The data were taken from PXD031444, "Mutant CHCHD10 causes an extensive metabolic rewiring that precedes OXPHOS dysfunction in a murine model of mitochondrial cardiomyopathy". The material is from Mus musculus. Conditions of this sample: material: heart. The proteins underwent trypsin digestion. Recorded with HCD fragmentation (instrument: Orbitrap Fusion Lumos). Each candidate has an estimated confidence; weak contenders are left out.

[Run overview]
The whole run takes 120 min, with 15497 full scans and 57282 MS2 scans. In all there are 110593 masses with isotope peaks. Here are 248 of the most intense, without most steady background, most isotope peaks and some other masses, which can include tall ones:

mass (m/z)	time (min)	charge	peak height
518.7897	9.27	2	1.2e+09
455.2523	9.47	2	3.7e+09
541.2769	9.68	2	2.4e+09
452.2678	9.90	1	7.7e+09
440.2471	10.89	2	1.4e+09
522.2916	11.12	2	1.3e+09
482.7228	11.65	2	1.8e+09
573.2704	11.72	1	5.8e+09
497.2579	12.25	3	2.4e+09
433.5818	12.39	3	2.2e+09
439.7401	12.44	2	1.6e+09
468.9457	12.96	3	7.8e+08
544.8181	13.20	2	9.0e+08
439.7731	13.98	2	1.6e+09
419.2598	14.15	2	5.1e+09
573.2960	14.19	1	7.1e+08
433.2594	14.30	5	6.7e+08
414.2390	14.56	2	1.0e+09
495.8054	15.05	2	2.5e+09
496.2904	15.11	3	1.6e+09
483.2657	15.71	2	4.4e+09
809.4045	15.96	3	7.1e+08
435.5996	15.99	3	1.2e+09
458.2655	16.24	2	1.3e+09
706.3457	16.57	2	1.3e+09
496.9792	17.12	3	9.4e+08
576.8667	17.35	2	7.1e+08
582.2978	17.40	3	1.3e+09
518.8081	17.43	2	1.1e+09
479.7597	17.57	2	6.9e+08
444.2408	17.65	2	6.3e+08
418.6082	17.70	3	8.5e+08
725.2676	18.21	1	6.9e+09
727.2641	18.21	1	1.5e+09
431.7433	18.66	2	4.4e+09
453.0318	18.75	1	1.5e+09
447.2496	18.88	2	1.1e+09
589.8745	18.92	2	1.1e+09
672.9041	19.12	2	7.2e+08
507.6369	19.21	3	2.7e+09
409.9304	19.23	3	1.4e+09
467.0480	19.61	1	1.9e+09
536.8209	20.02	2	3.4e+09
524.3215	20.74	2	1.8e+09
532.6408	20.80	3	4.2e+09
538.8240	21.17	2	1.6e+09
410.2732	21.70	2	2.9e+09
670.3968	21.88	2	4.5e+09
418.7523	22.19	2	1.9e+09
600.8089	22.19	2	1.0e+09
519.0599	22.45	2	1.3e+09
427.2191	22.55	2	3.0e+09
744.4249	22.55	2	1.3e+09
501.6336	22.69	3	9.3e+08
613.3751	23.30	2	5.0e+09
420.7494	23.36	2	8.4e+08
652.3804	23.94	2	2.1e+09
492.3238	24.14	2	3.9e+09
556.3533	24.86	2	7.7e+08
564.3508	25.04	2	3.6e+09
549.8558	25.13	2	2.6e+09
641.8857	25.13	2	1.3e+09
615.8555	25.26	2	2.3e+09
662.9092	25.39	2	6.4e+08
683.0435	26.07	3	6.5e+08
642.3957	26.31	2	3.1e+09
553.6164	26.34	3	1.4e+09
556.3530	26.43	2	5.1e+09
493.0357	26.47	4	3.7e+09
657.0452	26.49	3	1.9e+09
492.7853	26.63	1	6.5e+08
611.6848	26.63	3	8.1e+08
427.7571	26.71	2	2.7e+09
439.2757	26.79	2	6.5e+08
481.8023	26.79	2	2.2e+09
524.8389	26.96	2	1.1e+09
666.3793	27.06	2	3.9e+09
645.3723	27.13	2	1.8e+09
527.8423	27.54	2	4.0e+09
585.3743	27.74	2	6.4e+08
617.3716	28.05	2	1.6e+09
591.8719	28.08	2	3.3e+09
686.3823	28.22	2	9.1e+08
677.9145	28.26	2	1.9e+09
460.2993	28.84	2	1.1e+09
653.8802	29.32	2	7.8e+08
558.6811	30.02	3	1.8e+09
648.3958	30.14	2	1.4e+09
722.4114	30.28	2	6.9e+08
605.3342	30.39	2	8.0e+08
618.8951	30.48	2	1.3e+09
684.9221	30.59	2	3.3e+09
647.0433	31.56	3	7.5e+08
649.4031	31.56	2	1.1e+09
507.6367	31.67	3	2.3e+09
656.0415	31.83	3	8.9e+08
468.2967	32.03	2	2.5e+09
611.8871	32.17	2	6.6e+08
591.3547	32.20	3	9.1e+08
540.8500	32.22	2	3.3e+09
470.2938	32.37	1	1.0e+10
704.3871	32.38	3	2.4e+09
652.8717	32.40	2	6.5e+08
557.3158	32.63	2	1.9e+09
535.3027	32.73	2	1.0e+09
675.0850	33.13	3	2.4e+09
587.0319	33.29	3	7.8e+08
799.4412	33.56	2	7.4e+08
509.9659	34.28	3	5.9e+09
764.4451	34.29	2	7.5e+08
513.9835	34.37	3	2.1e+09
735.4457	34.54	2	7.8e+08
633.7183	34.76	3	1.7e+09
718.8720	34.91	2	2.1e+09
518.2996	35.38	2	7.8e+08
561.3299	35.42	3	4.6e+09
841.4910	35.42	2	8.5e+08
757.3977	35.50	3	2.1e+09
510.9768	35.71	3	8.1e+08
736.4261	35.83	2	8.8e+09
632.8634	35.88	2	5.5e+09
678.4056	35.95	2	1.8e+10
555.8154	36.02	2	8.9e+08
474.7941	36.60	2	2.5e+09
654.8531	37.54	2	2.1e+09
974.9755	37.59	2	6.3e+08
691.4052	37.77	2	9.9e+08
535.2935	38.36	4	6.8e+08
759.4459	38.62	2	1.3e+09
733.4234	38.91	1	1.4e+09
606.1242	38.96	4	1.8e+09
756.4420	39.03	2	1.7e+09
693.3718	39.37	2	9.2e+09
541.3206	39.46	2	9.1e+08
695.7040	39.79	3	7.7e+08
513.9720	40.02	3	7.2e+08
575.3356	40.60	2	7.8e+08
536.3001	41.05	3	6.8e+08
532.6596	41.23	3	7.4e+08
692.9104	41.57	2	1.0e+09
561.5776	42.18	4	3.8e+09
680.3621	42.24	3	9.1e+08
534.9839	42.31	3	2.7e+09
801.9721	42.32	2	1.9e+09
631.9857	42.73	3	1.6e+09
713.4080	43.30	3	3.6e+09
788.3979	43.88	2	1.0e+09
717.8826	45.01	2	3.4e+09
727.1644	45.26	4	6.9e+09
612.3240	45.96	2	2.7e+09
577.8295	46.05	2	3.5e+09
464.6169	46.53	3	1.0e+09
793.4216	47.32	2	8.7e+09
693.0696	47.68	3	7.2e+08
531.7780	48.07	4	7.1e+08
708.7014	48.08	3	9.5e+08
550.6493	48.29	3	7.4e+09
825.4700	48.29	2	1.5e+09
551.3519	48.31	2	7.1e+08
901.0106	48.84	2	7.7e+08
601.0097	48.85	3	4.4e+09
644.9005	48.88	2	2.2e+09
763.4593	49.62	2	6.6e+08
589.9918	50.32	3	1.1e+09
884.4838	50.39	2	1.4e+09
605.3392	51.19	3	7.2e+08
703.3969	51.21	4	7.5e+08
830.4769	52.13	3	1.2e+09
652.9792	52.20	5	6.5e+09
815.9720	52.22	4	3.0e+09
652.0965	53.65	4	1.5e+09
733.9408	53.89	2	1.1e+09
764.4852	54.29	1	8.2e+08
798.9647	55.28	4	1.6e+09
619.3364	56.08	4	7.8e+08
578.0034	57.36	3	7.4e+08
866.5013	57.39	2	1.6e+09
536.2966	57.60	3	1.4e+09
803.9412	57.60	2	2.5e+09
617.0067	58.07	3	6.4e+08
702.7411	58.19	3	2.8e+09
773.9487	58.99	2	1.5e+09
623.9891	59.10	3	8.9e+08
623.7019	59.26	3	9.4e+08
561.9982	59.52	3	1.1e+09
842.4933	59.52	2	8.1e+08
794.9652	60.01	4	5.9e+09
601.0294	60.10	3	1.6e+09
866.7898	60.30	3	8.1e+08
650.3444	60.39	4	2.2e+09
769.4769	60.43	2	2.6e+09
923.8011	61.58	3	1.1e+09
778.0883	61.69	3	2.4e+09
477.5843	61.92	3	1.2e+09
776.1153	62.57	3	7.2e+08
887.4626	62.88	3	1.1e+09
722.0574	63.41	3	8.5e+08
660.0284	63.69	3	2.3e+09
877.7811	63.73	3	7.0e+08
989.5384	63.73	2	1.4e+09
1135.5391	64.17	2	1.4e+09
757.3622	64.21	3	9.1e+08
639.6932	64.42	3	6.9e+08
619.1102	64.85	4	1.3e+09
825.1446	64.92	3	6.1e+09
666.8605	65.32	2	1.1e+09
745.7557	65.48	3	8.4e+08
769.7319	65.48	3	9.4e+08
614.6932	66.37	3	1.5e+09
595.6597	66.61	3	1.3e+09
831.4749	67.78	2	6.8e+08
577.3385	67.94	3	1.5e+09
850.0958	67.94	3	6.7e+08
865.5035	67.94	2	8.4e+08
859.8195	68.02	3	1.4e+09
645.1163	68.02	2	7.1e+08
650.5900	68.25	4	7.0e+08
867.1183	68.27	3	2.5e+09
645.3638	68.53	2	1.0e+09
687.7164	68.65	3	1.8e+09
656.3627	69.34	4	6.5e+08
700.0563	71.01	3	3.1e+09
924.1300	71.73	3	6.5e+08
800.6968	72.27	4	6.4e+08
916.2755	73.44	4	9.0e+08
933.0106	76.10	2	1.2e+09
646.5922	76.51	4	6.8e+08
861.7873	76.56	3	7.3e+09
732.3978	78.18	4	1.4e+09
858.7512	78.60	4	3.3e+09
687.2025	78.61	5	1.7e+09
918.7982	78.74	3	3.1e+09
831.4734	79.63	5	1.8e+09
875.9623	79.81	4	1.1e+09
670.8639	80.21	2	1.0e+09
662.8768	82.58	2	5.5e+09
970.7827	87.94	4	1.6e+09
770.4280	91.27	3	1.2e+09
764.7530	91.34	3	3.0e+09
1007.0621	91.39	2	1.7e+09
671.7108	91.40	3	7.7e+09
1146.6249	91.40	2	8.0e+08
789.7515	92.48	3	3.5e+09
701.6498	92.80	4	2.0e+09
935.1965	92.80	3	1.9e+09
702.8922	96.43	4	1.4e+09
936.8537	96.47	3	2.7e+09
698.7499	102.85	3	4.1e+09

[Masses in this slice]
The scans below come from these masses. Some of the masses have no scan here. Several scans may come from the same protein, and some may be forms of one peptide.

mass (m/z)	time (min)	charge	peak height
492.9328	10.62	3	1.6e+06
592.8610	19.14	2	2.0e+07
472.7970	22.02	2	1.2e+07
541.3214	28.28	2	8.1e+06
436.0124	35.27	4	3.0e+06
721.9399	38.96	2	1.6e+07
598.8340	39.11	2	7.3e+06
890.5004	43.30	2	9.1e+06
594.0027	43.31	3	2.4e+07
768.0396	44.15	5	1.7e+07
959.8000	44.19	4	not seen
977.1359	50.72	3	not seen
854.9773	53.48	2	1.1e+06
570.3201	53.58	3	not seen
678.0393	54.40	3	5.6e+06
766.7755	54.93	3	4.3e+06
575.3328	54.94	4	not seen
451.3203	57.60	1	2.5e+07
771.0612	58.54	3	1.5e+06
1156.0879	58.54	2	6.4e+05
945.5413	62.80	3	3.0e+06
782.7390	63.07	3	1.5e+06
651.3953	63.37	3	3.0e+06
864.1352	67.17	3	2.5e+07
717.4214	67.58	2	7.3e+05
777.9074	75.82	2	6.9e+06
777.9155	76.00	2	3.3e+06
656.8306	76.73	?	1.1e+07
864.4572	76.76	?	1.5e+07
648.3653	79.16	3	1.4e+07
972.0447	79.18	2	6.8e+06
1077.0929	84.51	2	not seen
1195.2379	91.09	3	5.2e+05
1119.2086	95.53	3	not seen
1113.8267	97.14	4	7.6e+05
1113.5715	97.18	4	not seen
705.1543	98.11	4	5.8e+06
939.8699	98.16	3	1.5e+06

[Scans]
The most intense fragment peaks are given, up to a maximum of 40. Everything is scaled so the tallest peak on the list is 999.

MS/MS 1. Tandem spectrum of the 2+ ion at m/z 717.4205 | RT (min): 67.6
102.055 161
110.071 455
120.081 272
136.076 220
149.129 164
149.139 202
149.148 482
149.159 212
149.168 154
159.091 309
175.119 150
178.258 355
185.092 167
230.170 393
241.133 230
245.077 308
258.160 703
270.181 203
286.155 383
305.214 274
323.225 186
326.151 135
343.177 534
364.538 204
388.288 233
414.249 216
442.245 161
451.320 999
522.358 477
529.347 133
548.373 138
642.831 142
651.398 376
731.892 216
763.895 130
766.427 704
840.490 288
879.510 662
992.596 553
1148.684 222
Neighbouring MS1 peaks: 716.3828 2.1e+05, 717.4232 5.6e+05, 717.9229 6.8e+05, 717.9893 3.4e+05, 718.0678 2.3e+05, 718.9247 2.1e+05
Candidate: WVGVILDEAK(+304.21) (confidence 99%)
Assigned peaks: 102.06 imm(E), 159.09 imm(W), 245.08 int(DE), 258.16 a2, 270.18 int(GVI), 286.16 b2, 305.21 cleaved tag, 343.18 b3, 414.25 a4, 442.25 b4, 451.32 y1, 522.36 y2, 651.40 y3, 766.43 y4, 879.51 y5, 992.60 y6, 1148.68 y8

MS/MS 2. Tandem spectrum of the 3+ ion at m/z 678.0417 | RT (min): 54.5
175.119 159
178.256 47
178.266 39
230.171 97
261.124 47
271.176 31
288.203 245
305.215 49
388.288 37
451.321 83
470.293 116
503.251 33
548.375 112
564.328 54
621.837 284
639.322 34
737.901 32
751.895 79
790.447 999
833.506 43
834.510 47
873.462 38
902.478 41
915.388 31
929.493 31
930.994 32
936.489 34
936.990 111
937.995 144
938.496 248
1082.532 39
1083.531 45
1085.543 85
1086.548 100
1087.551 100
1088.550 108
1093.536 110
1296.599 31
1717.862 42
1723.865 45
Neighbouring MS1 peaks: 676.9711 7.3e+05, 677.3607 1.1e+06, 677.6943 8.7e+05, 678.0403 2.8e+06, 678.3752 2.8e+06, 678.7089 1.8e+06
Candidate: (+304.21)-K(+304.21)SDGMDPYIELR (confidence 99%)
Assigned peaks: 175.12 y1, 261.12 int(PY), 271.18 y2-NH3, 288.20 y2, 305.22 cleaved tag, 470.29 b3++, 503.25 int(PYIE), 564.33 b5++, 621.84 b6++, 751.90 b8++, 790.45 y6, 929.49 b11++, 1093.54 y9

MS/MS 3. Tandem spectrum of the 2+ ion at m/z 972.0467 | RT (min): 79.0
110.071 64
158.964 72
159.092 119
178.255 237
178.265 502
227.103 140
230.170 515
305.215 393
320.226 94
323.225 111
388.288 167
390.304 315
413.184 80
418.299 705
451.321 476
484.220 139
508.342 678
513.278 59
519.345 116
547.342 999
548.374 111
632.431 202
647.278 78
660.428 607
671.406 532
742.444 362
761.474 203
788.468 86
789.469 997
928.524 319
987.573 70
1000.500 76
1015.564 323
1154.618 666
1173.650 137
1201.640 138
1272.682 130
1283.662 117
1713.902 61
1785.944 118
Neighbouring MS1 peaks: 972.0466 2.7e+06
Candidate: (+304.21)-LEIEPEWAYGK(+304.21) (confidence 99%)
Assigned peaks: 159.09 imm(W), 227.10 int(EP), 305.22 cleaved tag, 390.30 a1, 413.18 int(PEW), 418.30 b1, 451.32 y1, 484.22 int(PEWA), 508.34 y2, 519.35 a2, 547.34 b2, 632.43 a3, 660.43 b3, 671.41 y3, 742.44 y4, 761.47 a4, 789.47 b4, 928.52 y5, 987.57 a6, 1015.56 b6, 1154.62 y7, 1173.65 a7, 1201.64 b7, 1272.68 b8, 1283.66 y8

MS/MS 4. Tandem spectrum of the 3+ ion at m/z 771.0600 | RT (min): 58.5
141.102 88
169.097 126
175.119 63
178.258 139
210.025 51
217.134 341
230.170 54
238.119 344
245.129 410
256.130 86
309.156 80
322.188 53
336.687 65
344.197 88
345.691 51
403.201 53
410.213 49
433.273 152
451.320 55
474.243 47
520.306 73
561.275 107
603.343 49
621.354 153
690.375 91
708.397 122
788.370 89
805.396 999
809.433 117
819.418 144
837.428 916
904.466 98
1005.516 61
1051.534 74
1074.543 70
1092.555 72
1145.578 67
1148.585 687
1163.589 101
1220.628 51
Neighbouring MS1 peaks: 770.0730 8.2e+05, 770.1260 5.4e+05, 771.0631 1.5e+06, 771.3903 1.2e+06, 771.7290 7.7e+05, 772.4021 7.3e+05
Candidate: (+304.21)-QSTSEPASAPFVPFSGGGQR (confidence 99%)
Assigned peaks: 141.10 int(PA-CO), 169.10 int(PA), 175.12 y1, 217.13 int(PF-CO), 238.12 int(PAS-H2O), 245.13 int(PF), 256.13 int(PAS), 344.20 int(PFV), 403.20 y8++, 433.27 b1, 474.24 y5, 520.31 b2, 561.28 y6, 603.34 b3-H2O, 621.35 b3, 690.38 b4-H2O, 788.37 y8-NH3, 805.40 y8, 809.43 a5, 819.42 b5-H2O, 837.43 b5, 904.47 y9, 1005.52 b7, 1051.53 y10, 1074.54 b8-H2O, 1092.56 b8, 1145.58 b9-H2O, 1148.59 y11, 1163.59 b9

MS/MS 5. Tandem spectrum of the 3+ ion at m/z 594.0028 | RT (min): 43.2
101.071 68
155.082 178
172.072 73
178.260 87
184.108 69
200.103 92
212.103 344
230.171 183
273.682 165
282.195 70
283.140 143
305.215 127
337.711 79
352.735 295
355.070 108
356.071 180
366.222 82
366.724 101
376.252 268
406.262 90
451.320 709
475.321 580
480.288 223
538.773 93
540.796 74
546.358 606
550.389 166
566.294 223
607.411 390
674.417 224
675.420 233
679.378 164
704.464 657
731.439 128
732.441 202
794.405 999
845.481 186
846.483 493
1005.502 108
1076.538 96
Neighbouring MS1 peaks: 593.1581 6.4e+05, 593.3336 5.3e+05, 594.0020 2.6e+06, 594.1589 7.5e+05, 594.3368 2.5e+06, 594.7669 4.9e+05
Candidate: (+304.21)-TC(+57.02)LDPNAPGVK(+304.21) (confidence 99%)
Assigned peaks: 155.08 int(PG), 184.11 int(PN-CO), 212.10 int(PN), 283.14 int(PNA), 305.22 cleaved tag, 352.74 y4++, 406.26 b1, 451.32 y1, 550.39 y2, 566.29 b2, 607.41 y3, 679.38 b3, 704.46 y4, 794.41 b4, 1005.50 b6, 1076.54 b7

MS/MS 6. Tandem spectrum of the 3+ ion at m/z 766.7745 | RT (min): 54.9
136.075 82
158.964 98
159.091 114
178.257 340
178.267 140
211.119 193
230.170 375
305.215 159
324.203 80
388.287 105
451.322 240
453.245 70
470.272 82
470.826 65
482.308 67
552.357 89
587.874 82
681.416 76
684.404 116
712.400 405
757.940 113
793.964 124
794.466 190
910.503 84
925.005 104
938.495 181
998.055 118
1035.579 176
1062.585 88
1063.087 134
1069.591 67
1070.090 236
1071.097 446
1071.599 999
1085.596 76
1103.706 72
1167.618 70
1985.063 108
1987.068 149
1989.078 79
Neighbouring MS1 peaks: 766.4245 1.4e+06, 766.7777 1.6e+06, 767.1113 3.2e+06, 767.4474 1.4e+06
Candidate: ARLEIEPEWAYGK(+304.21)K(+304.21) (confidence 99%)
Assigned peaks: 136.08 imm(Y), 159.09 imm(W), 211.12 b2-NH3, 305.22 cleaved tag, 324.20 b3-NH3, 451.32 y1, 453.25 b4-NH3, 470.27 b4, 470.83 y3++, 552.36 y4++, 587.87 y5++, 684.40 a6, 712.40 b6, 793.96 y8++, 794.47 y8++ iso1, 910.50 a8, 938.50 b8, 1103.71 y4

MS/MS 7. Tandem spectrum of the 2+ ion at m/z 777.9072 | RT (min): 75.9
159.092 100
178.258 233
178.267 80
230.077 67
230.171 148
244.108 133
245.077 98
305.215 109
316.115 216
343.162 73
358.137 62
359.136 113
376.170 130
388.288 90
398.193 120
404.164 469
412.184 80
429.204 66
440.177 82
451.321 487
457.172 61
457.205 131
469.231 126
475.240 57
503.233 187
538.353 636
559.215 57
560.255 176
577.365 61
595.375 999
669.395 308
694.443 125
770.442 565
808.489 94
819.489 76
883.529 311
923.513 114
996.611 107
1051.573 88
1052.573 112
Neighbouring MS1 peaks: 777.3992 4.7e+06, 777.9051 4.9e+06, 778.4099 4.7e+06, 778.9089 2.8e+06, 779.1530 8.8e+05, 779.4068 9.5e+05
Candidate: GWDEALLTMSK(+304.21) (confidence 90%)
Assigned peaks: 159.09 imm(W), 244.11 b2, 305.22 cleaved tag, 316.12 int(DEA), 359.14 b3, 451.32 y1, 538.35 y2, 559.22 b5, 669.40 y3, 770.44 y4, 883.53 y5, 996.61 y6

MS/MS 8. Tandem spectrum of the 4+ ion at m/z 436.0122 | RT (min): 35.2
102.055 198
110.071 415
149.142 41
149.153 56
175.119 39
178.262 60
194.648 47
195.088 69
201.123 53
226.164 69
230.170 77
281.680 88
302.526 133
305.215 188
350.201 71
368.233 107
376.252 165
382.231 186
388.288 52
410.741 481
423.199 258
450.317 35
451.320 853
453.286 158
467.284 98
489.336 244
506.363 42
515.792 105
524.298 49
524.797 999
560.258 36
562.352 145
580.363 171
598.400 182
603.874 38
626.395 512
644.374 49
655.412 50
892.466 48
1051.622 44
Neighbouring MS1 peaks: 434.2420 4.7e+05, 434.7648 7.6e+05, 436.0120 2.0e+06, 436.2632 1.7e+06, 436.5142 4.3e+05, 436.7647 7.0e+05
Candidate: (+304.21)-ALHHGIDLEK(+304.21) (confidence 99%)
Assigned peaks: 102.06 imm(E), 110.07 imm(H), 195.09 int(HG), 226.16 y1++, 281.68 y2-H2O++, 305.22 cleaved tag, 350.20 b7+++, 376.25 b1, 382.23 b4++, 410.74 b5++, 423.20 int(HGID), 451.32 y1, 467.28 b6++, 489.34 b2, 515.79 b7-H2O++, 524.80 b7++, 562.35 y2-H2O, 580.36 y2, 598.40 a3, 626.40 b3

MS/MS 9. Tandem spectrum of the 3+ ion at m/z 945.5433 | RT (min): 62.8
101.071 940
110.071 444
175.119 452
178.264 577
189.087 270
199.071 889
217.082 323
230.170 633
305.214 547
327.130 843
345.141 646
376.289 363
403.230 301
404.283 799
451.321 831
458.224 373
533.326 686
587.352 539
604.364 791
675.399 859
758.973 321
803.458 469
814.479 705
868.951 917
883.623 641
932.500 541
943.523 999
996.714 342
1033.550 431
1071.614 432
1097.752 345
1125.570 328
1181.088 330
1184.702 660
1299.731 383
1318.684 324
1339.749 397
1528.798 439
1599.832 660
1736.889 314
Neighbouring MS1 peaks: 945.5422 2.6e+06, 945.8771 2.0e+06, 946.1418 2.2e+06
Candidate: (+304.21)-VEAAQETVADYQQTIK(+304.21)K(+304.21) (confidence 99%)
Assigned peaks: 101.07 imm(Q), 305.21 cleaved tag, 376.29 a1, 404.28 b1, 451.32 y1, 458.22 int(QETV), 533.33 b2, 604.36 b3, 675.40 b4, 758.97 y7++, 803.46 b5, 883.62 y2, 932.50 b6, 996.71 y3, 1033.55 b7, 1071.61 y13-H2O++, 1097.75 y4, 1318.68 b10

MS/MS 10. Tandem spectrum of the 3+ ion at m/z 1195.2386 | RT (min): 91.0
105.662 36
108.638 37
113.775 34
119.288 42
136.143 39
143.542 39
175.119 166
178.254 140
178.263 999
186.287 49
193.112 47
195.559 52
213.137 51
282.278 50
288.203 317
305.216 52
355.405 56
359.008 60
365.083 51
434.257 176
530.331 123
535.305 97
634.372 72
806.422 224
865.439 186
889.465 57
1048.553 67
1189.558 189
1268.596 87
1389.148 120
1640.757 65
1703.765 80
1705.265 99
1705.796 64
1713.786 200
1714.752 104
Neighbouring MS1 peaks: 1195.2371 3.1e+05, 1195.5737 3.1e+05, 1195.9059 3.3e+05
Candidate: (+304.21)-ETVGDLEAMNEMNDELQENARETELELR via the M+1 peak (confidence 90%)
Assigned peaks: 175.12 y1, 288.20 y2, 305.22 cleaved tag, 434.26 b1, 530.33 y4, 535.31 b2, 634.37 b3, 806.42 b5, 865.44 y14++, 889.47 y7, 1048.55 b7, 1389.15 y23++

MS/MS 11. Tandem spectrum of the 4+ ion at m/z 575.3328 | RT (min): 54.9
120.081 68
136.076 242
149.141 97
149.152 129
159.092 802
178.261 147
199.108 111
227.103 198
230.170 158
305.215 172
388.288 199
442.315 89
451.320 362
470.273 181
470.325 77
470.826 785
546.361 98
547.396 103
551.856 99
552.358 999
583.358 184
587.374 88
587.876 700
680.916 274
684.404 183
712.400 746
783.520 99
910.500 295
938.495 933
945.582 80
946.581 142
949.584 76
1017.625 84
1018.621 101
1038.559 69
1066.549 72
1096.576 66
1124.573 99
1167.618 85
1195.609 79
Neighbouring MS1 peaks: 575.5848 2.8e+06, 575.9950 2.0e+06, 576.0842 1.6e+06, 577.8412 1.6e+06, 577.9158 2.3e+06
The same neutral mass as scan 6, at another charge and at about the same time. The peaks in common include that scan's b4, b6, b8, y1, y3++, y4++ and y5++.
Candidate: ARLEIEPEWAYGK(+304.21)K(+304.21) (confidence 99%)
Assigned peaks: 136.08 imm(Y), 159.09 imm(W), 199.11 int(EP-CO), 227.10 int(EP), 305.22 cleaved tag, 442.32 y2++, 451.32 y1, 470.27 b4, 470.83 y3++, 552.36 y4++, 583.36 b5, 587.88 y5++, 680.92 y6++, 684.40 a6, 712.40 b6, 910.50 a8, 938.50 b8, 1096.58 a9, 1124.57 b9, 1167.62 a10, 1195.61 b10

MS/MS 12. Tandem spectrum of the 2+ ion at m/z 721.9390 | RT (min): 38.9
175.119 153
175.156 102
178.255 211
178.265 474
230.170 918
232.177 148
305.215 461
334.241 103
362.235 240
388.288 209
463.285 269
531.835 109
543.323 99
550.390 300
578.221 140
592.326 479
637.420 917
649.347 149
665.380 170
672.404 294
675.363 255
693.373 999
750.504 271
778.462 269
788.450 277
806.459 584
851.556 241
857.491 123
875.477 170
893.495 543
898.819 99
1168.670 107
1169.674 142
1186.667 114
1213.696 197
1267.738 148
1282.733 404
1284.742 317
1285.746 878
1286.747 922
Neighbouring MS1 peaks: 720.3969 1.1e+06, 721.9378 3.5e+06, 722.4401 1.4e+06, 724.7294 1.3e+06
Candidate: (+304.21)-GTETISK(+304.21)V (confidence 99%)
Assigned peaks: 305.22 cleaved tag, 334.24 a1, 362.24 b1, 463.29 b2, 550.39 y2, 592.33 b3, 637.42 y3, 665.38 a4, 675.36 b4-H2O, 693.37 b4, 750.50 y4, 778.46 a5, 788.45 b5-H2O, 806.46 b5, 851.56 y5, 875.48 b6-H2O, 893.50 b6

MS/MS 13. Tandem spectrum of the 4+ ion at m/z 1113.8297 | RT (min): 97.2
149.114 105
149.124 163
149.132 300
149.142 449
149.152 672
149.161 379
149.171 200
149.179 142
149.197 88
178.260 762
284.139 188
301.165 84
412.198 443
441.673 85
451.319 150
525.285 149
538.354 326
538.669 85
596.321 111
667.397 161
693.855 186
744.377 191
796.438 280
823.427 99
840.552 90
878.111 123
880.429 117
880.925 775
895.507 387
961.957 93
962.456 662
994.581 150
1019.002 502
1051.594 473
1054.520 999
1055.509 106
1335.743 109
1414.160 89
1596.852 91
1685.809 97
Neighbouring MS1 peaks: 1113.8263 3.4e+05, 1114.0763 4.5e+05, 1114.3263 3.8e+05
Candidate: (+304.21)-C(+57.02)K(+304.21)MNEDTGTDYLAPWQLAQVADGGGIGVVEESK(+304.21) via the M+1 peak (confidence 85%)
Assigned peaks: 284.14 int(PW), 412.20 int(PWQ), 451.32 y1, 525.29 int(PWQL), 538.35 y2, 596.32 int(PWQLA), 667.40 y3, 693.86 b6++, 744.38 b7++, 796.44 y4, 880.93 b10++, 895.51 y5, 962.46 b11++, 994.58 y6, 1019.00 b12++, 1051.59 y7, 1054.52 b13++, 1335.74 y11

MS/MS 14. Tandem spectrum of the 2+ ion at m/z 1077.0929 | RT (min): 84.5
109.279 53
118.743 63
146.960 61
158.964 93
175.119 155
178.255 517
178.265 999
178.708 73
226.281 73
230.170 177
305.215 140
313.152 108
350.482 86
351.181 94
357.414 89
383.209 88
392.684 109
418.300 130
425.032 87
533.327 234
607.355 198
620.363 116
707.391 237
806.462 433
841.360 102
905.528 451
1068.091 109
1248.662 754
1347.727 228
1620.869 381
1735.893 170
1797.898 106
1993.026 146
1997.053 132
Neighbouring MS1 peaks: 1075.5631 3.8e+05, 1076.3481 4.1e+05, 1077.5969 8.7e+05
Candidate: (+304.21)-LDSSVVPNTVTEFAITR (confidence 99%)
Assigned peaks: 175.12 y1, 305.22 cleaved tag, 313.15 int(PNT), 418.30 b1, 533.33 b2, 607.36 y5, 620.36 b3, 707.39 b4, 806.46 b5, 905.53 b6, 1068.09 parent-H2O++, 1248.66 y11, 1347.73 y12, 1620.87 y15, 1735.89 y16

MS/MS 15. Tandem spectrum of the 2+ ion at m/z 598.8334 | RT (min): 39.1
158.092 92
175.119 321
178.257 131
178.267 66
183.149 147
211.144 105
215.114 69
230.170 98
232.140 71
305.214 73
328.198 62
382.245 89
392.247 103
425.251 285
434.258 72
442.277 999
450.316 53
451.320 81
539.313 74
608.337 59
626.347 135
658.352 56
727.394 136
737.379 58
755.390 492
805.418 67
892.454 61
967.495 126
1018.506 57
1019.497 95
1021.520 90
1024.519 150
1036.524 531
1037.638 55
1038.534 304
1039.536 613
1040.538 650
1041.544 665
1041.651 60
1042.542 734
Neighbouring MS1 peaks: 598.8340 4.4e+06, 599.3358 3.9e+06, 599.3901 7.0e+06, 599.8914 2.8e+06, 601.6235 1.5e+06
Candidate: (+304.21)-SFSEPLGR (confidence 99%)
Assigned peaks: 158.09 y1-NH3, 175.12 y1, 215.11 y2-NH3, 232.14 y2, 305.21 cleaved tag, 328.20 y3-NH3, 392.25 b1, 425.25 y4-NH3, 442.28 y4, 539.31 b2, 608.34 b3-H2O, 626.35 b3, 658.35 y6, 727.39 a4, 737.38 b4-H2O, 755.39 b4, 805.42 y7

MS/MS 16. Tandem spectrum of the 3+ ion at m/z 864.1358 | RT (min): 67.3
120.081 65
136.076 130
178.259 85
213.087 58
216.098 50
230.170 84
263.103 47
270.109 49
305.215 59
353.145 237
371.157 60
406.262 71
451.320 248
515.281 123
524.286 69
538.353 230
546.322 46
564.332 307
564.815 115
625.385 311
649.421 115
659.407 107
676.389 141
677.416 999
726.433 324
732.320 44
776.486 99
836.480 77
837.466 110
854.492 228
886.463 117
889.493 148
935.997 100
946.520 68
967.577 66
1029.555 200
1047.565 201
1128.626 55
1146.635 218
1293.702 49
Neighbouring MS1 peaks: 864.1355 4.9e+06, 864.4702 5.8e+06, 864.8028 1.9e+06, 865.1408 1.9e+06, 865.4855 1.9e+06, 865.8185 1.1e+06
Candidate: (+304.21)-TGTLPDGTVFDTNIQTSSK(+304.21) (confidence 99%)
Assigned peaks: 120.08 imm(F), 213.09 int(PD), 216.10 int(TN), 263.10 int(FD), 270.11 int(PDG), 305.22 cleaved tag, 371.16 int(PDGT), 406.26 b1, 451.32 y1, 538.35 y2, 546.32 b3-H2O, 564.33 b3, 625.39 y3, 649.42 a4, 659.41 b4-H2O, 677.42 b4, 726.43 y4, 836.48 y5-H2O, 837.47 y5-NH3, 854.49 y5, 889.49 b6, 946.52 b7, 967.58 y6, 1029.56 b8-H2O, 1047.57 b8, 1128.63 b9-H2O, 1146.64 b9, 1293.70 b10

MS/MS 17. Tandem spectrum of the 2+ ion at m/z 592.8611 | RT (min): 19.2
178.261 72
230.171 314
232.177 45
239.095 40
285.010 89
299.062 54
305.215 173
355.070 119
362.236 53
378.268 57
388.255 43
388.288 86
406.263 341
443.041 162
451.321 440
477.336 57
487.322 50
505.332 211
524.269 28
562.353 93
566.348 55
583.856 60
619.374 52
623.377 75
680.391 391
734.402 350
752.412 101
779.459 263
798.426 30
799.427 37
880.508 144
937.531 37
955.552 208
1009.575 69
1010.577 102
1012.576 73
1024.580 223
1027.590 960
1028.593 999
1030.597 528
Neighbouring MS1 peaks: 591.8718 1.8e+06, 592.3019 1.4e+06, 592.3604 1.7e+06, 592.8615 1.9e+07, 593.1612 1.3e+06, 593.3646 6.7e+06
Candidate: no confident match

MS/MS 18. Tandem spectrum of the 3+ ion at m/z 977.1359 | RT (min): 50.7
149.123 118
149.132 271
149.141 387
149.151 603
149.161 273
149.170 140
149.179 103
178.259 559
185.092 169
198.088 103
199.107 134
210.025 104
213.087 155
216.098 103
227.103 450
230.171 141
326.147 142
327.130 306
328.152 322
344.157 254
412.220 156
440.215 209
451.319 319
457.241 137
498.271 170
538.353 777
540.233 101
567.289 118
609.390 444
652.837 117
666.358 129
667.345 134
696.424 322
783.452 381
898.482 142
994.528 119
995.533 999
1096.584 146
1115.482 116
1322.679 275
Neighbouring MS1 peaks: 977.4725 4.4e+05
Candidate: QSQIQVFEDGADTTSPETPDSSASK(+304.21) (confidence 99%)
Assigned peaks: 185.09 int(SP), 198.09 b2-H2O, 199.11 int(TP), 213.09 int(PD), 216.10 b2, 227.10 int(PE), 326.15 b3-H2O, 327.13 b3-NH3, 328.15 int(PET), 344.16 b3, 440.22 b4-NH3, 451.32 y1, 457.24 b4, 498.27 y7++, 538.35 y2, 540.23 int(PETPD), 567.29 b5-H2O, 609.39 y3, 652.84 y10-H2O++, 666.36 b6-H2O, 667.35 b6-NH3, 696.42 y4, 783.45 y5, 898.48 y6, 995.53 y7, 1096.58 y8, 1322.68 y10

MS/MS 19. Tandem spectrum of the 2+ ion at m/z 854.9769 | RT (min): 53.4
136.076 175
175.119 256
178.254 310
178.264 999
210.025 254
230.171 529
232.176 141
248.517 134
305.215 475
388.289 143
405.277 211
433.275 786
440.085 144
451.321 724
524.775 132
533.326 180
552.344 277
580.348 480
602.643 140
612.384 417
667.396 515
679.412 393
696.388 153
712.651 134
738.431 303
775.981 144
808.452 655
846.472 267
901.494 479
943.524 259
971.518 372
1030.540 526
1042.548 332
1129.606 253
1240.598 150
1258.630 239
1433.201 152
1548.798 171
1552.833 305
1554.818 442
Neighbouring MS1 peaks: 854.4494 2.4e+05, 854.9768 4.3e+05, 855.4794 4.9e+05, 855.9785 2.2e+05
Candidate: (+304.21)-QFVEYASEK(+304.21) (confidence 99%)
Assigned peaks: 136.08 imm(Y), 305.22 cleaved tag, 405.28 a1, 433.28 b1, 451.32 y1, 552.34 a2, 580.35 b2, 667.40 y3, 679.41 b3, 738.43 y4, 808.45 b4, 846.47 parent-NH3++, 901.49 y5, 943.52 a5, 971.52 b5, 1030.54 y6, 1042.55 b6, 1258.63 b8

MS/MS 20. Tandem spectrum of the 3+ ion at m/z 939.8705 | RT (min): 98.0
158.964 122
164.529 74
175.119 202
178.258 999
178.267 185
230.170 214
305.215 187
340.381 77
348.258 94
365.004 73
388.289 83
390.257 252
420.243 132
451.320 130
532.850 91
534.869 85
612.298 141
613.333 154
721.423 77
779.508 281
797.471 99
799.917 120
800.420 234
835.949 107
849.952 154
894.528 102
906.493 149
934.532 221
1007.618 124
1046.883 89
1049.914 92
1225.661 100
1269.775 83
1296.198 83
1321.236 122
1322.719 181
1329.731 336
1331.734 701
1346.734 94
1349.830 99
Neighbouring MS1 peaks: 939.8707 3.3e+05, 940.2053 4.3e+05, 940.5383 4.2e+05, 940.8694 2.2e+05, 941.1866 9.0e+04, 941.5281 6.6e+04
Candidate: (+304.21)-DK(+304.21)EEDMLEVLLDATK(+304.21)R (confidence 90%)
Assigned peaks: 175.12 y1, 305.22 cleaved tag, 390.26 y4++, 420.24 b1, 613.33 b5++, 779.51 y4, 799.92 b8++, 894.53 y5, 1007.62 y6, 1225.66 b5

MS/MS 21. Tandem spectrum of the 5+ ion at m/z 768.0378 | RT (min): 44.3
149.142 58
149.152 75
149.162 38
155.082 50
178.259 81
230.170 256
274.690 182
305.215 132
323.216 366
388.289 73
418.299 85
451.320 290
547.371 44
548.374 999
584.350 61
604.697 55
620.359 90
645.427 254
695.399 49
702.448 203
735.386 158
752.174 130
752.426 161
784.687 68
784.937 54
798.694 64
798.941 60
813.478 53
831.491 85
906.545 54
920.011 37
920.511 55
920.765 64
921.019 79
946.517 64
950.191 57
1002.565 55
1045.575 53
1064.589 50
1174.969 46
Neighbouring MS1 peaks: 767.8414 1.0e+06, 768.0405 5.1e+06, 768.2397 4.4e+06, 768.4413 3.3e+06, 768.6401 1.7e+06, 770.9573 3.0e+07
Candidate: (+304.21)-LSDDK(+304.21)PK(+304.21)DSK(+304.21)SEETLDEGPPK(+304.21) (confidence 99%)
Assigned peaks: 155.08 int(GP), 274.69 y2++, 305.22 cleaved tag, 323.22 y3++, 418.30 b1, 451.32 y1, 548.37 y2, 584.35 b5++, 604.70 b8+++, 620.36 b3, 645.43 y3, 702.45 y4, 735.39 b4, 813.48 y5-H2O, 831.49 y5, 906.55 b8++, 946.52 y6, 1002.57 b16+++, 1045.58 b17+++, 1064.59 b18+++

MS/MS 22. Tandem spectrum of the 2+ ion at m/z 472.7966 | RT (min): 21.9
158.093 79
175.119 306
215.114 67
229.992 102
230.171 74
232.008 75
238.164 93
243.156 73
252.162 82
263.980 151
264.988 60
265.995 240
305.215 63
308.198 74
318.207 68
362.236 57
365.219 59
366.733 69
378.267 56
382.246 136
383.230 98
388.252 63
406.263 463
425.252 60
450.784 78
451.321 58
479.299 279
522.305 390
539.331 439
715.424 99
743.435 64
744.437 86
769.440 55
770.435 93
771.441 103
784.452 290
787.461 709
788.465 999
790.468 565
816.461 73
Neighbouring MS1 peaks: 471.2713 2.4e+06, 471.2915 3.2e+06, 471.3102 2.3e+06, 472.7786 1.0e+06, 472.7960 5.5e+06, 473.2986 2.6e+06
Candidate: no reliable match

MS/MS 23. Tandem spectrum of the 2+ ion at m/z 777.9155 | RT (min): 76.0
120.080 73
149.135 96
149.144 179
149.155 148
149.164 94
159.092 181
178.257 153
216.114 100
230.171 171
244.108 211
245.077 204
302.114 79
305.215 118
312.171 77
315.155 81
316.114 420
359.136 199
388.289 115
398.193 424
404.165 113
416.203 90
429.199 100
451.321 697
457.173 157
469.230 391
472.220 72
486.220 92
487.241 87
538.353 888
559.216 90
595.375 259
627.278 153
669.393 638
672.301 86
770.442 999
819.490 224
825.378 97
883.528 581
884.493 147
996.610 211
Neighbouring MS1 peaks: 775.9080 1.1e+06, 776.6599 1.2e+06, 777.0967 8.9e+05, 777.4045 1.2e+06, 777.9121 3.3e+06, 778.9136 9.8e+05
Same precursor as scan 7 and at about the same time. Shared peaks include scan 7's b3, b5, y1, y2, y3, y4, y5 and y6.
Candidate: GWDEALLTMSK(+304.21) (confidence 99%)
Assigned peaks: 159.09 imm(W), 216.11 a2, 244.11 b2, 245.08 int(DE), 302.11 int(WD), 305.22 cleaved tag, 316.11 int(DEA), 359.14 b3, 429.20 int(DEAL), 451.32 y1, 538.35 y2, 559.22 b5, 669.39 y3, 672.30 b6, 770.44 y4, 883.53 y5, 996.61 y6

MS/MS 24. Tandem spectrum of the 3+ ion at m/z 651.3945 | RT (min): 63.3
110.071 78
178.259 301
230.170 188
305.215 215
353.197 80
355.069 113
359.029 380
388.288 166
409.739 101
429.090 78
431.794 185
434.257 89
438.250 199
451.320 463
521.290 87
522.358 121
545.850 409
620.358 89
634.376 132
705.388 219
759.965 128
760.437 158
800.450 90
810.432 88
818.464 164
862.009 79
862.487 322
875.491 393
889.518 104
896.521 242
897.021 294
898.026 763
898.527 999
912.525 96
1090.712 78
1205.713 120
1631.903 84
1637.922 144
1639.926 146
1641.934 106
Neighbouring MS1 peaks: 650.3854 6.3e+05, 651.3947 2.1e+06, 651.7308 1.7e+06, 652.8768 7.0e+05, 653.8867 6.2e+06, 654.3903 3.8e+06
Candidate: (+304.21)-ESIIDVEGVVRK(+304.21) (confidence 99%)
Assigned peaks: 305.22 cleaved tag, 431.79 y5++, 434.26 b1, 451.32 y1, 521.29 b2, 545.85 y7++, 634.38 b3, 759.97 y11++, 862.49 b5, 1205.71 y8

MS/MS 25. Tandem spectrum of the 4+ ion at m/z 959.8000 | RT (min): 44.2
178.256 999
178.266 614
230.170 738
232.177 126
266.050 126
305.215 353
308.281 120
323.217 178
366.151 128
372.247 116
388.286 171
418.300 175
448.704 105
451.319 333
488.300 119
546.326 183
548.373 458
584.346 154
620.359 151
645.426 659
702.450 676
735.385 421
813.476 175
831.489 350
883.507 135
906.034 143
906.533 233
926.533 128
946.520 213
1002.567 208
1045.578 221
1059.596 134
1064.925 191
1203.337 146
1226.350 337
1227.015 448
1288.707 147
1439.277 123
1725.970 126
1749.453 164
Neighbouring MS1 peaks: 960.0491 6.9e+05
The same neutral mass as scan 21, at another charge and at about the same time. Shared peaks include scan 21's b17+++, y1, y2, y3, y3++, y4, y5 and y6.
Candidate: (+304.21)-LSDDK(+304.21)PK(+304.21)DSK(+304.21)SEETLDEGPPK(+304.21) (confidence 99%)
Assigned peaks: 305.22 cleaved tag, 323.22 y3++, 418.30 b1, 451.32 y1, 548.37 y2, 584.35 b5++, 620.36 b3, 645.43 y3, 702.45 y4, 735.39 b4, 813.48 y5-H2O, 831.49 y5, 906.53 b8++, 926.53 b14+++, 946.52 y6, 1002.57 b16+++, 1045.58 b17+++, 1059.60 y7

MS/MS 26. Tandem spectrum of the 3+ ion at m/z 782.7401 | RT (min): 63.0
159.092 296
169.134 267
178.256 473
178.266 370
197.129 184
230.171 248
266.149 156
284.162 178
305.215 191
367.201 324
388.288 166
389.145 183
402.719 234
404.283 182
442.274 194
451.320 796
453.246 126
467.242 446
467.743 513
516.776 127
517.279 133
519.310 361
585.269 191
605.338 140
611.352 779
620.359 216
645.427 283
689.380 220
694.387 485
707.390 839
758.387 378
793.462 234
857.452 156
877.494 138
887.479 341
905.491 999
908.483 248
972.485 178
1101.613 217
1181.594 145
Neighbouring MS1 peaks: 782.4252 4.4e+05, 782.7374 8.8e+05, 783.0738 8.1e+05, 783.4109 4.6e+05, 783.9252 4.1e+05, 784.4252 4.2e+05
Candidate: (+304.21)-VDTSPTPVSWDVM(+15.99)C(+57.02)K(+304.21) (confidence 99%)
Assigned peaks: 159.09 imm(W), 169.13 int(PV-CO), 197.13 int(PV), 266.15 int(PVS-H2O), 284.16 int(PVS), 305.22 cleaved tag, 389.15 int(SWD), 404.28 b1, 451.32 y1, 519.31 b2, 585.27 int(PVSWD), 611.35 y2, 620.36 b3, 689.38 b4-H2O, 694.39 y3-CH4SO, 707.39 b4, 758.39 y3, 793.46 y4-CH4SO, 857.45 y4, 877.49 a6, 887.48 b6-H2O, 905.49 b6, 908.48 y5-CH4SO, 972.49 y5, 1101.61 b8, 1181.59 y7-CH4SO

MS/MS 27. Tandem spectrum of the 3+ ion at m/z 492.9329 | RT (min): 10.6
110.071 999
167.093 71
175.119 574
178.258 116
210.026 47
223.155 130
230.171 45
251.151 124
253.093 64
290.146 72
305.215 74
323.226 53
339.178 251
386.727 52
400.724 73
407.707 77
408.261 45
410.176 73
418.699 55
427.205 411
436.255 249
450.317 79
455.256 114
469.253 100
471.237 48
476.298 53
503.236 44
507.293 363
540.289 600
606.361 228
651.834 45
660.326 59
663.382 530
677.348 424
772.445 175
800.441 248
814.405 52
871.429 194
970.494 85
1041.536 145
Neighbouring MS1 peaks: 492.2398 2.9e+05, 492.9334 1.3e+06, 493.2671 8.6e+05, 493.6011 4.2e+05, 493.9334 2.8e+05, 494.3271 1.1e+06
Candidate: (+304.21)-MAVGHHIHDR (confidence 99%)
Assigned peaks: 110.07 imm(H), 175.12 y1, 223.16 int(HI-CO), 251.15 int(HI), 253.09 int(HD), 290.15 y2, 305.22 cleaved tag, 339.18 y5++, 400.72 b5++, 407.71 y6++, 408.26 a1, 410.18 y3-NH3, 427.21 y3, 436.26 b1, 469.25 b6++, 503.24 int(HIHD), 507.29 b2, 540.29 y4, 606.36 b3, 651.83 b9++, 660.33 y5-NH3, 663.38 b4, 677.35 y5, 772.45 a5, 800.44 b5, 814.41 y6, 871.43 y7, 970.49 y8, 1041.54 y9

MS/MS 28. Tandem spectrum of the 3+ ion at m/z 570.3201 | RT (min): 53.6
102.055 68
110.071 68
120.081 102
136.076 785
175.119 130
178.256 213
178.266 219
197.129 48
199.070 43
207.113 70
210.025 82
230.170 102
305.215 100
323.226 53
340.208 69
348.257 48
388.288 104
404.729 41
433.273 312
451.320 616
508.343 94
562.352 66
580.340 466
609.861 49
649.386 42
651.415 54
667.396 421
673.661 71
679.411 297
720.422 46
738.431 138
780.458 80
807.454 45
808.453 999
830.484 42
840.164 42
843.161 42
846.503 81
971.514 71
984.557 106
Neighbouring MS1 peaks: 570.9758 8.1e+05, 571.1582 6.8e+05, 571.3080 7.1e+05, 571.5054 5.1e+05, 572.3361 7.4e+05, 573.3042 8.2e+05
Same neutral mass as scan 19, at another charge and at about the same time. Shared peaks include scan 19's b1, b2, b3, b4, b5, y1, y3 and y4.
Candidate: (+304.21)-QFVEYASEK(+304.21) (confidence 99%)
Assigned peaks: 102.06 imm(E), 120.08 imm(F), 136.08 imm(Y), 305.22 cleaved tag, 433.27 b1, 451.32 y1, 562.35 y2-H2O, 580.34 b2, 649.39 y3-H2O, 651.42 a3, 667.40 y3, 679.41 b3, 720.42 y4-H2O, 738.43 y4, 780.46 a4, 808.45 b4, 971.51 b5

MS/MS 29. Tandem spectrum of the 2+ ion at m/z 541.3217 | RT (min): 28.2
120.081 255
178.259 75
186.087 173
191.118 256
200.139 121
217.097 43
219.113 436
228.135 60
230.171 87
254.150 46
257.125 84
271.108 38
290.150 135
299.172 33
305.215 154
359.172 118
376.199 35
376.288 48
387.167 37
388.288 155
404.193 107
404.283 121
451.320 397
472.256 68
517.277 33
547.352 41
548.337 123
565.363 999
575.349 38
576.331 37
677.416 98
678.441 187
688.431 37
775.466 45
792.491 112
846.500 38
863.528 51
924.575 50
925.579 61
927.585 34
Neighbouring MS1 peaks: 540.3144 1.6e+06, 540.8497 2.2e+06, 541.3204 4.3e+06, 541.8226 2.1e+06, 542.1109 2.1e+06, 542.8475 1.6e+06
Candidate: FAANINK(+304.21) (confidence 98%)
Assigned peaks: 120.08 imm(F), 186.09 int(AN), 191.12 a2, 200.14 int(NI-CO), 219.11 b2, 228.14 int(NI), 257.13 int(AAN), 290.15 b3, 299.17 int(ANI), 305.22 cleaved tag, 376.20 a4, 387.17 b4-NH3, 404.19 b4, 451.32 y1, 517.28 b5, 547.35 y2-H2O, 548.34 y2-NH3, 565.36 y2, 678.44 y3, 775.47 y4-NH3, 792.49 y4, 846.50 y5-NH3, 863.53 y5

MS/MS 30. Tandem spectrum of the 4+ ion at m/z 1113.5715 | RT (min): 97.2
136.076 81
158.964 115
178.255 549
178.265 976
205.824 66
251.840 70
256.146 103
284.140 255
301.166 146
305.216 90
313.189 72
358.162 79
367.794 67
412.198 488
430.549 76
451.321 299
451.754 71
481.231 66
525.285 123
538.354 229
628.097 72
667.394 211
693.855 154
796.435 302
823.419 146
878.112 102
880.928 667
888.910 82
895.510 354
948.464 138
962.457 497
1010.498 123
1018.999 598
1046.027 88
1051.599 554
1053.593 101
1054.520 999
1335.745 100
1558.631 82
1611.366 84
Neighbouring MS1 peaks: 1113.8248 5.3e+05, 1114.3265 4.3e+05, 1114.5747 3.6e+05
Candidate: (+304.21)-C(+57.02)K(+304.21)MNEDTGTDYLAPWQLAQVADGGGIGVVEESK(+304.21) (confidence 90%)
Assigned peaks: 136.08 imm(Y), 256.15 int(PW-CO), 284.14 int(PW), 305.22 cleaved tag, 313.19 int(QLA), 358.16 int(VEE), 412.20 int(PWQ), 451.32 y1, 525.29 int(PWQL), 538.35 y2, 667.39 y3, 693.86 b6++, 796.44 y4, 823.42 b9++, 880.93 b10++, 895.51 y5, 962.46 b11++, 1010.50 b12-NH3++, 1019.00 b12++, 1051.60 y7, 1054.52 b13++, 1335.75 y11

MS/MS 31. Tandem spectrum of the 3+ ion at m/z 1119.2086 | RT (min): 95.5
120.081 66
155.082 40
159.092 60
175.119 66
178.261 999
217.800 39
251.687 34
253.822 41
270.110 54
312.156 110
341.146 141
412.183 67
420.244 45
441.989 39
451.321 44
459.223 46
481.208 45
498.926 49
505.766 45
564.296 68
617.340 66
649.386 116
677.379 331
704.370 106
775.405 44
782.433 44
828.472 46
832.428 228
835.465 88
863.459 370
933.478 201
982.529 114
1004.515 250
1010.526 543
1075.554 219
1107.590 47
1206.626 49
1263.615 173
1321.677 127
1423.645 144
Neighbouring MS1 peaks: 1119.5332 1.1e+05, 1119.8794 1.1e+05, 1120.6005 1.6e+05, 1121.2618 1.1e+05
Candidate: (+304.21)-DSGLWFPVDPGADASLC(+57.02)GMAATGASGTNAVR (confidence 99%)
Assigned peaks: 120.08 imm(F), 155.08 int(PG), 159.09 imm(W), 175.12 y1, 270.11 int(DPG), 312.16 int(PVD), 341.15 int(DPGA), 412.18 int(PGADA), 420.24 b1, 459.22 int(FPVD), 564.30 b3, 617.34 y6, 649.39 a4, 677.38 b4, 704.37 y7, 775.41 y8, 832.43 y9, 835.47 a5, 863.46 b5, 933.48 y10, 982.53 a6, 1004.52 y11, 1010.53 b6, 1075.55 y12, 1107.59 b7, 1263.62 y14, 1321.68 b9, 1423.65 y15

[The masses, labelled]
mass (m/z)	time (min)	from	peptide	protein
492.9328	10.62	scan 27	(+304.21)-MAVGHHIHDR	Mlf1
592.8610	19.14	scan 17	unknown	-
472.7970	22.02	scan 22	unknown	-
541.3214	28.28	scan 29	FAANINK(+304.21)	Dars1
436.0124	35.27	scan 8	(+304.21)-ALHHGIDLEK(+304.21)	Dars1
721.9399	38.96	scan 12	(+304.21)-GTETISK(+304.21)V	Fkbp3
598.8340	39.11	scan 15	(+304.21)-SFSEPLGR	Mlf1
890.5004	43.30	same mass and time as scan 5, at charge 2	(+304.21)-TC(+57.02)LDPNAPGVK(+304.21)	Ppbp
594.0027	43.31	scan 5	(+304.21)-TC(+57.02)LDPNAPGVK(+304.21)	Ppbp
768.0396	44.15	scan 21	(+304.21)-LSDDK(+304.21)PK(+304.21)DSK(+304.21)SEETLDEGPPK(+304.21)	Fkbp3
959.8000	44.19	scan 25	(+304.21)-LSDDK(+304.21)PK(+304.21)DSK(+304.21)SEETLDEGPPK(+304.21)	Fkbp3
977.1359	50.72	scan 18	QSQIQVFEDGADTTSPETPDSSASK(+304.21)	Dctn1
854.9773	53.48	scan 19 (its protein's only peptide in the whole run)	(+304.21)-QFVEYASEK(+304.21)	Mfn2 (rests on one peptide)
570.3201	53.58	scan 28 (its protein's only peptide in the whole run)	(+304.21)-QFVEYASEK(+304.21)	Mfn2 (rests on one peptide)
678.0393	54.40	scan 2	(+304.21)-K(+304.21)SDGMDPYIELR	Ppbp
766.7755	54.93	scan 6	ARLEIEPEWAYGK(+304.21)K(+304.21)	Fkbp3
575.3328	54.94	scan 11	ARLEIEPEWAYGK(+304.21)K(+304.21)	Fkbp3
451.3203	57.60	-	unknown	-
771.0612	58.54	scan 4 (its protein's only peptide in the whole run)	(+304.21)-QSTSEPASAPFVPFSGGGQR	Aspscr1 (rests on one peptide)
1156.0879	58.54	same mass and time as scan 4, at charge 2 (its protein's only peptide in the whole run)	(+304.21)-QSTSEPASAPFVPFSGGGQR	Aspscr1 (rests on one peptide)
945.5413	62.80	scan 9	(+304.21)-VEAAQETVADYQQTIK(+304.21)K(+304.21)	Dctn1
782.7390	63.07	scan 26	(+304.21)-VDTSPTPVSWDVM(+15.99)C(+57.02)K(+304.21)	Ndufb8
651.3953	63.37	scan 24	(+304.21)-ESIIDVEGVVRK(+304.21)	Dars1
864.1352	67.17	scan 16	(+304.21)-TGTLPDGTVFDTNIQTSSK(+304.21)	Fkbp3
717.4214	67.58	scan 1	WVGVILDEAK(+304.21)	Dctn1
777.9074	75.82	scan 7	GWDEALLTMSK(+304.21)	Fkbp3
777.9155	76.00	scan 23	GWDEALLTMSK(+304.21)	Fkbp3
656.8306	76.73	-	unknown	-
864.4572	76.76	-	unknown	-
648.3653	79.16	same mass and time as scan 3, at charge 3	(+304.21)-LEIEPEWAYGK(+304.21)	Fkbp3
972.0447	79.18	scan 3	(+304.21)-LEIEPEWAYGK(+304.21)	Fkbp3
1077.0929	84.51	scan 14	(+304.21)-LDSSVVPNTVTEFAITR	Tnr
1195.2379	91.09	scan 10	(+304.21)-ETVGDLEAMNEMNDELQENARETELELR via the M+1 peak	Dctn1
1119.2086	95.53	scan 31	(+304.21)-DSGLWFPVDPGADASLC(+57.02)GMAATGASGTNAVR	Ldhd
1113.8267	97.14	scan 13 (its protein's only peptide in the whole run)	(+304.21)-C(+57.02)K(+304.21)MNEDTGTDYLAPWQLAQVADGGGIGVVEESK(+304.21) via the M+1 peak	Ptgr2 (rests on one peptide)
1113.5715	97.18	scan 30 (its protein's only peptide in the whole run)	(+304.21)-C(+57.02)K(+304.21)MNEDTGTDYLAPWQLAQVADGGGIGVVEESK(+304.21)	Ptgr2 (rests on one peptide)
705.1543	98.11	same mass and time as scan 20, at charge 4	(+304.21)-DK(+304.21)EEDMLEVLLDATK(+304.21)R	Tnr
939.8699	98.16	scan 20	(+304.21)-DK(+304.21)EEDMLEVLLDATK(+304.21)R	Tnr

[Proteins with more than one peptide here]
- Scans 1, 9, 10 and 18: 4 peptides of Dynactin subunit 1 (Dctn1, O08788). These scans cover residues 57-66, 91-115, 459-486 and 503-519 of its 1281 residues.
- Scans 2 and 5: 2 peptides of Chemokine subfamily B Cys-X-Cys (Ppbp, Q9EQI5). These scans cover residues 40-51 and 93-103 of its 113 residues.
- Scans 3, 6, 7, 11, 12, 16, 21, 23 and 25: 6 peptides of Peptidyl-prolyl cis-trans isomerase FKBP3 (Fkbp3, Q62446). These scans cover residues 74-81, 90-110, 136-154, 174-184 and 188-201 of its 224 residues.
- Scans 8, 24 and 29: 3 peptides of Aspartate--tRNA ligase, cytoplasmic (Dars1, Q922B2). These scans cover residues 104-122 and 442-451 of its 501 residues.
- Scans 14 and 20: 2 peptides of Tenascin-R (Tnr, Q8BYI9). These scans cover residues 812-827 and 906-922 of its 1358 residues.
- Scans 15 and 27: 2 peptides of Myeloid leukemia factor 1 (Mlf1, Q9QWV4). These scans cover residues 32-39 and 154-163 of its 267 residues.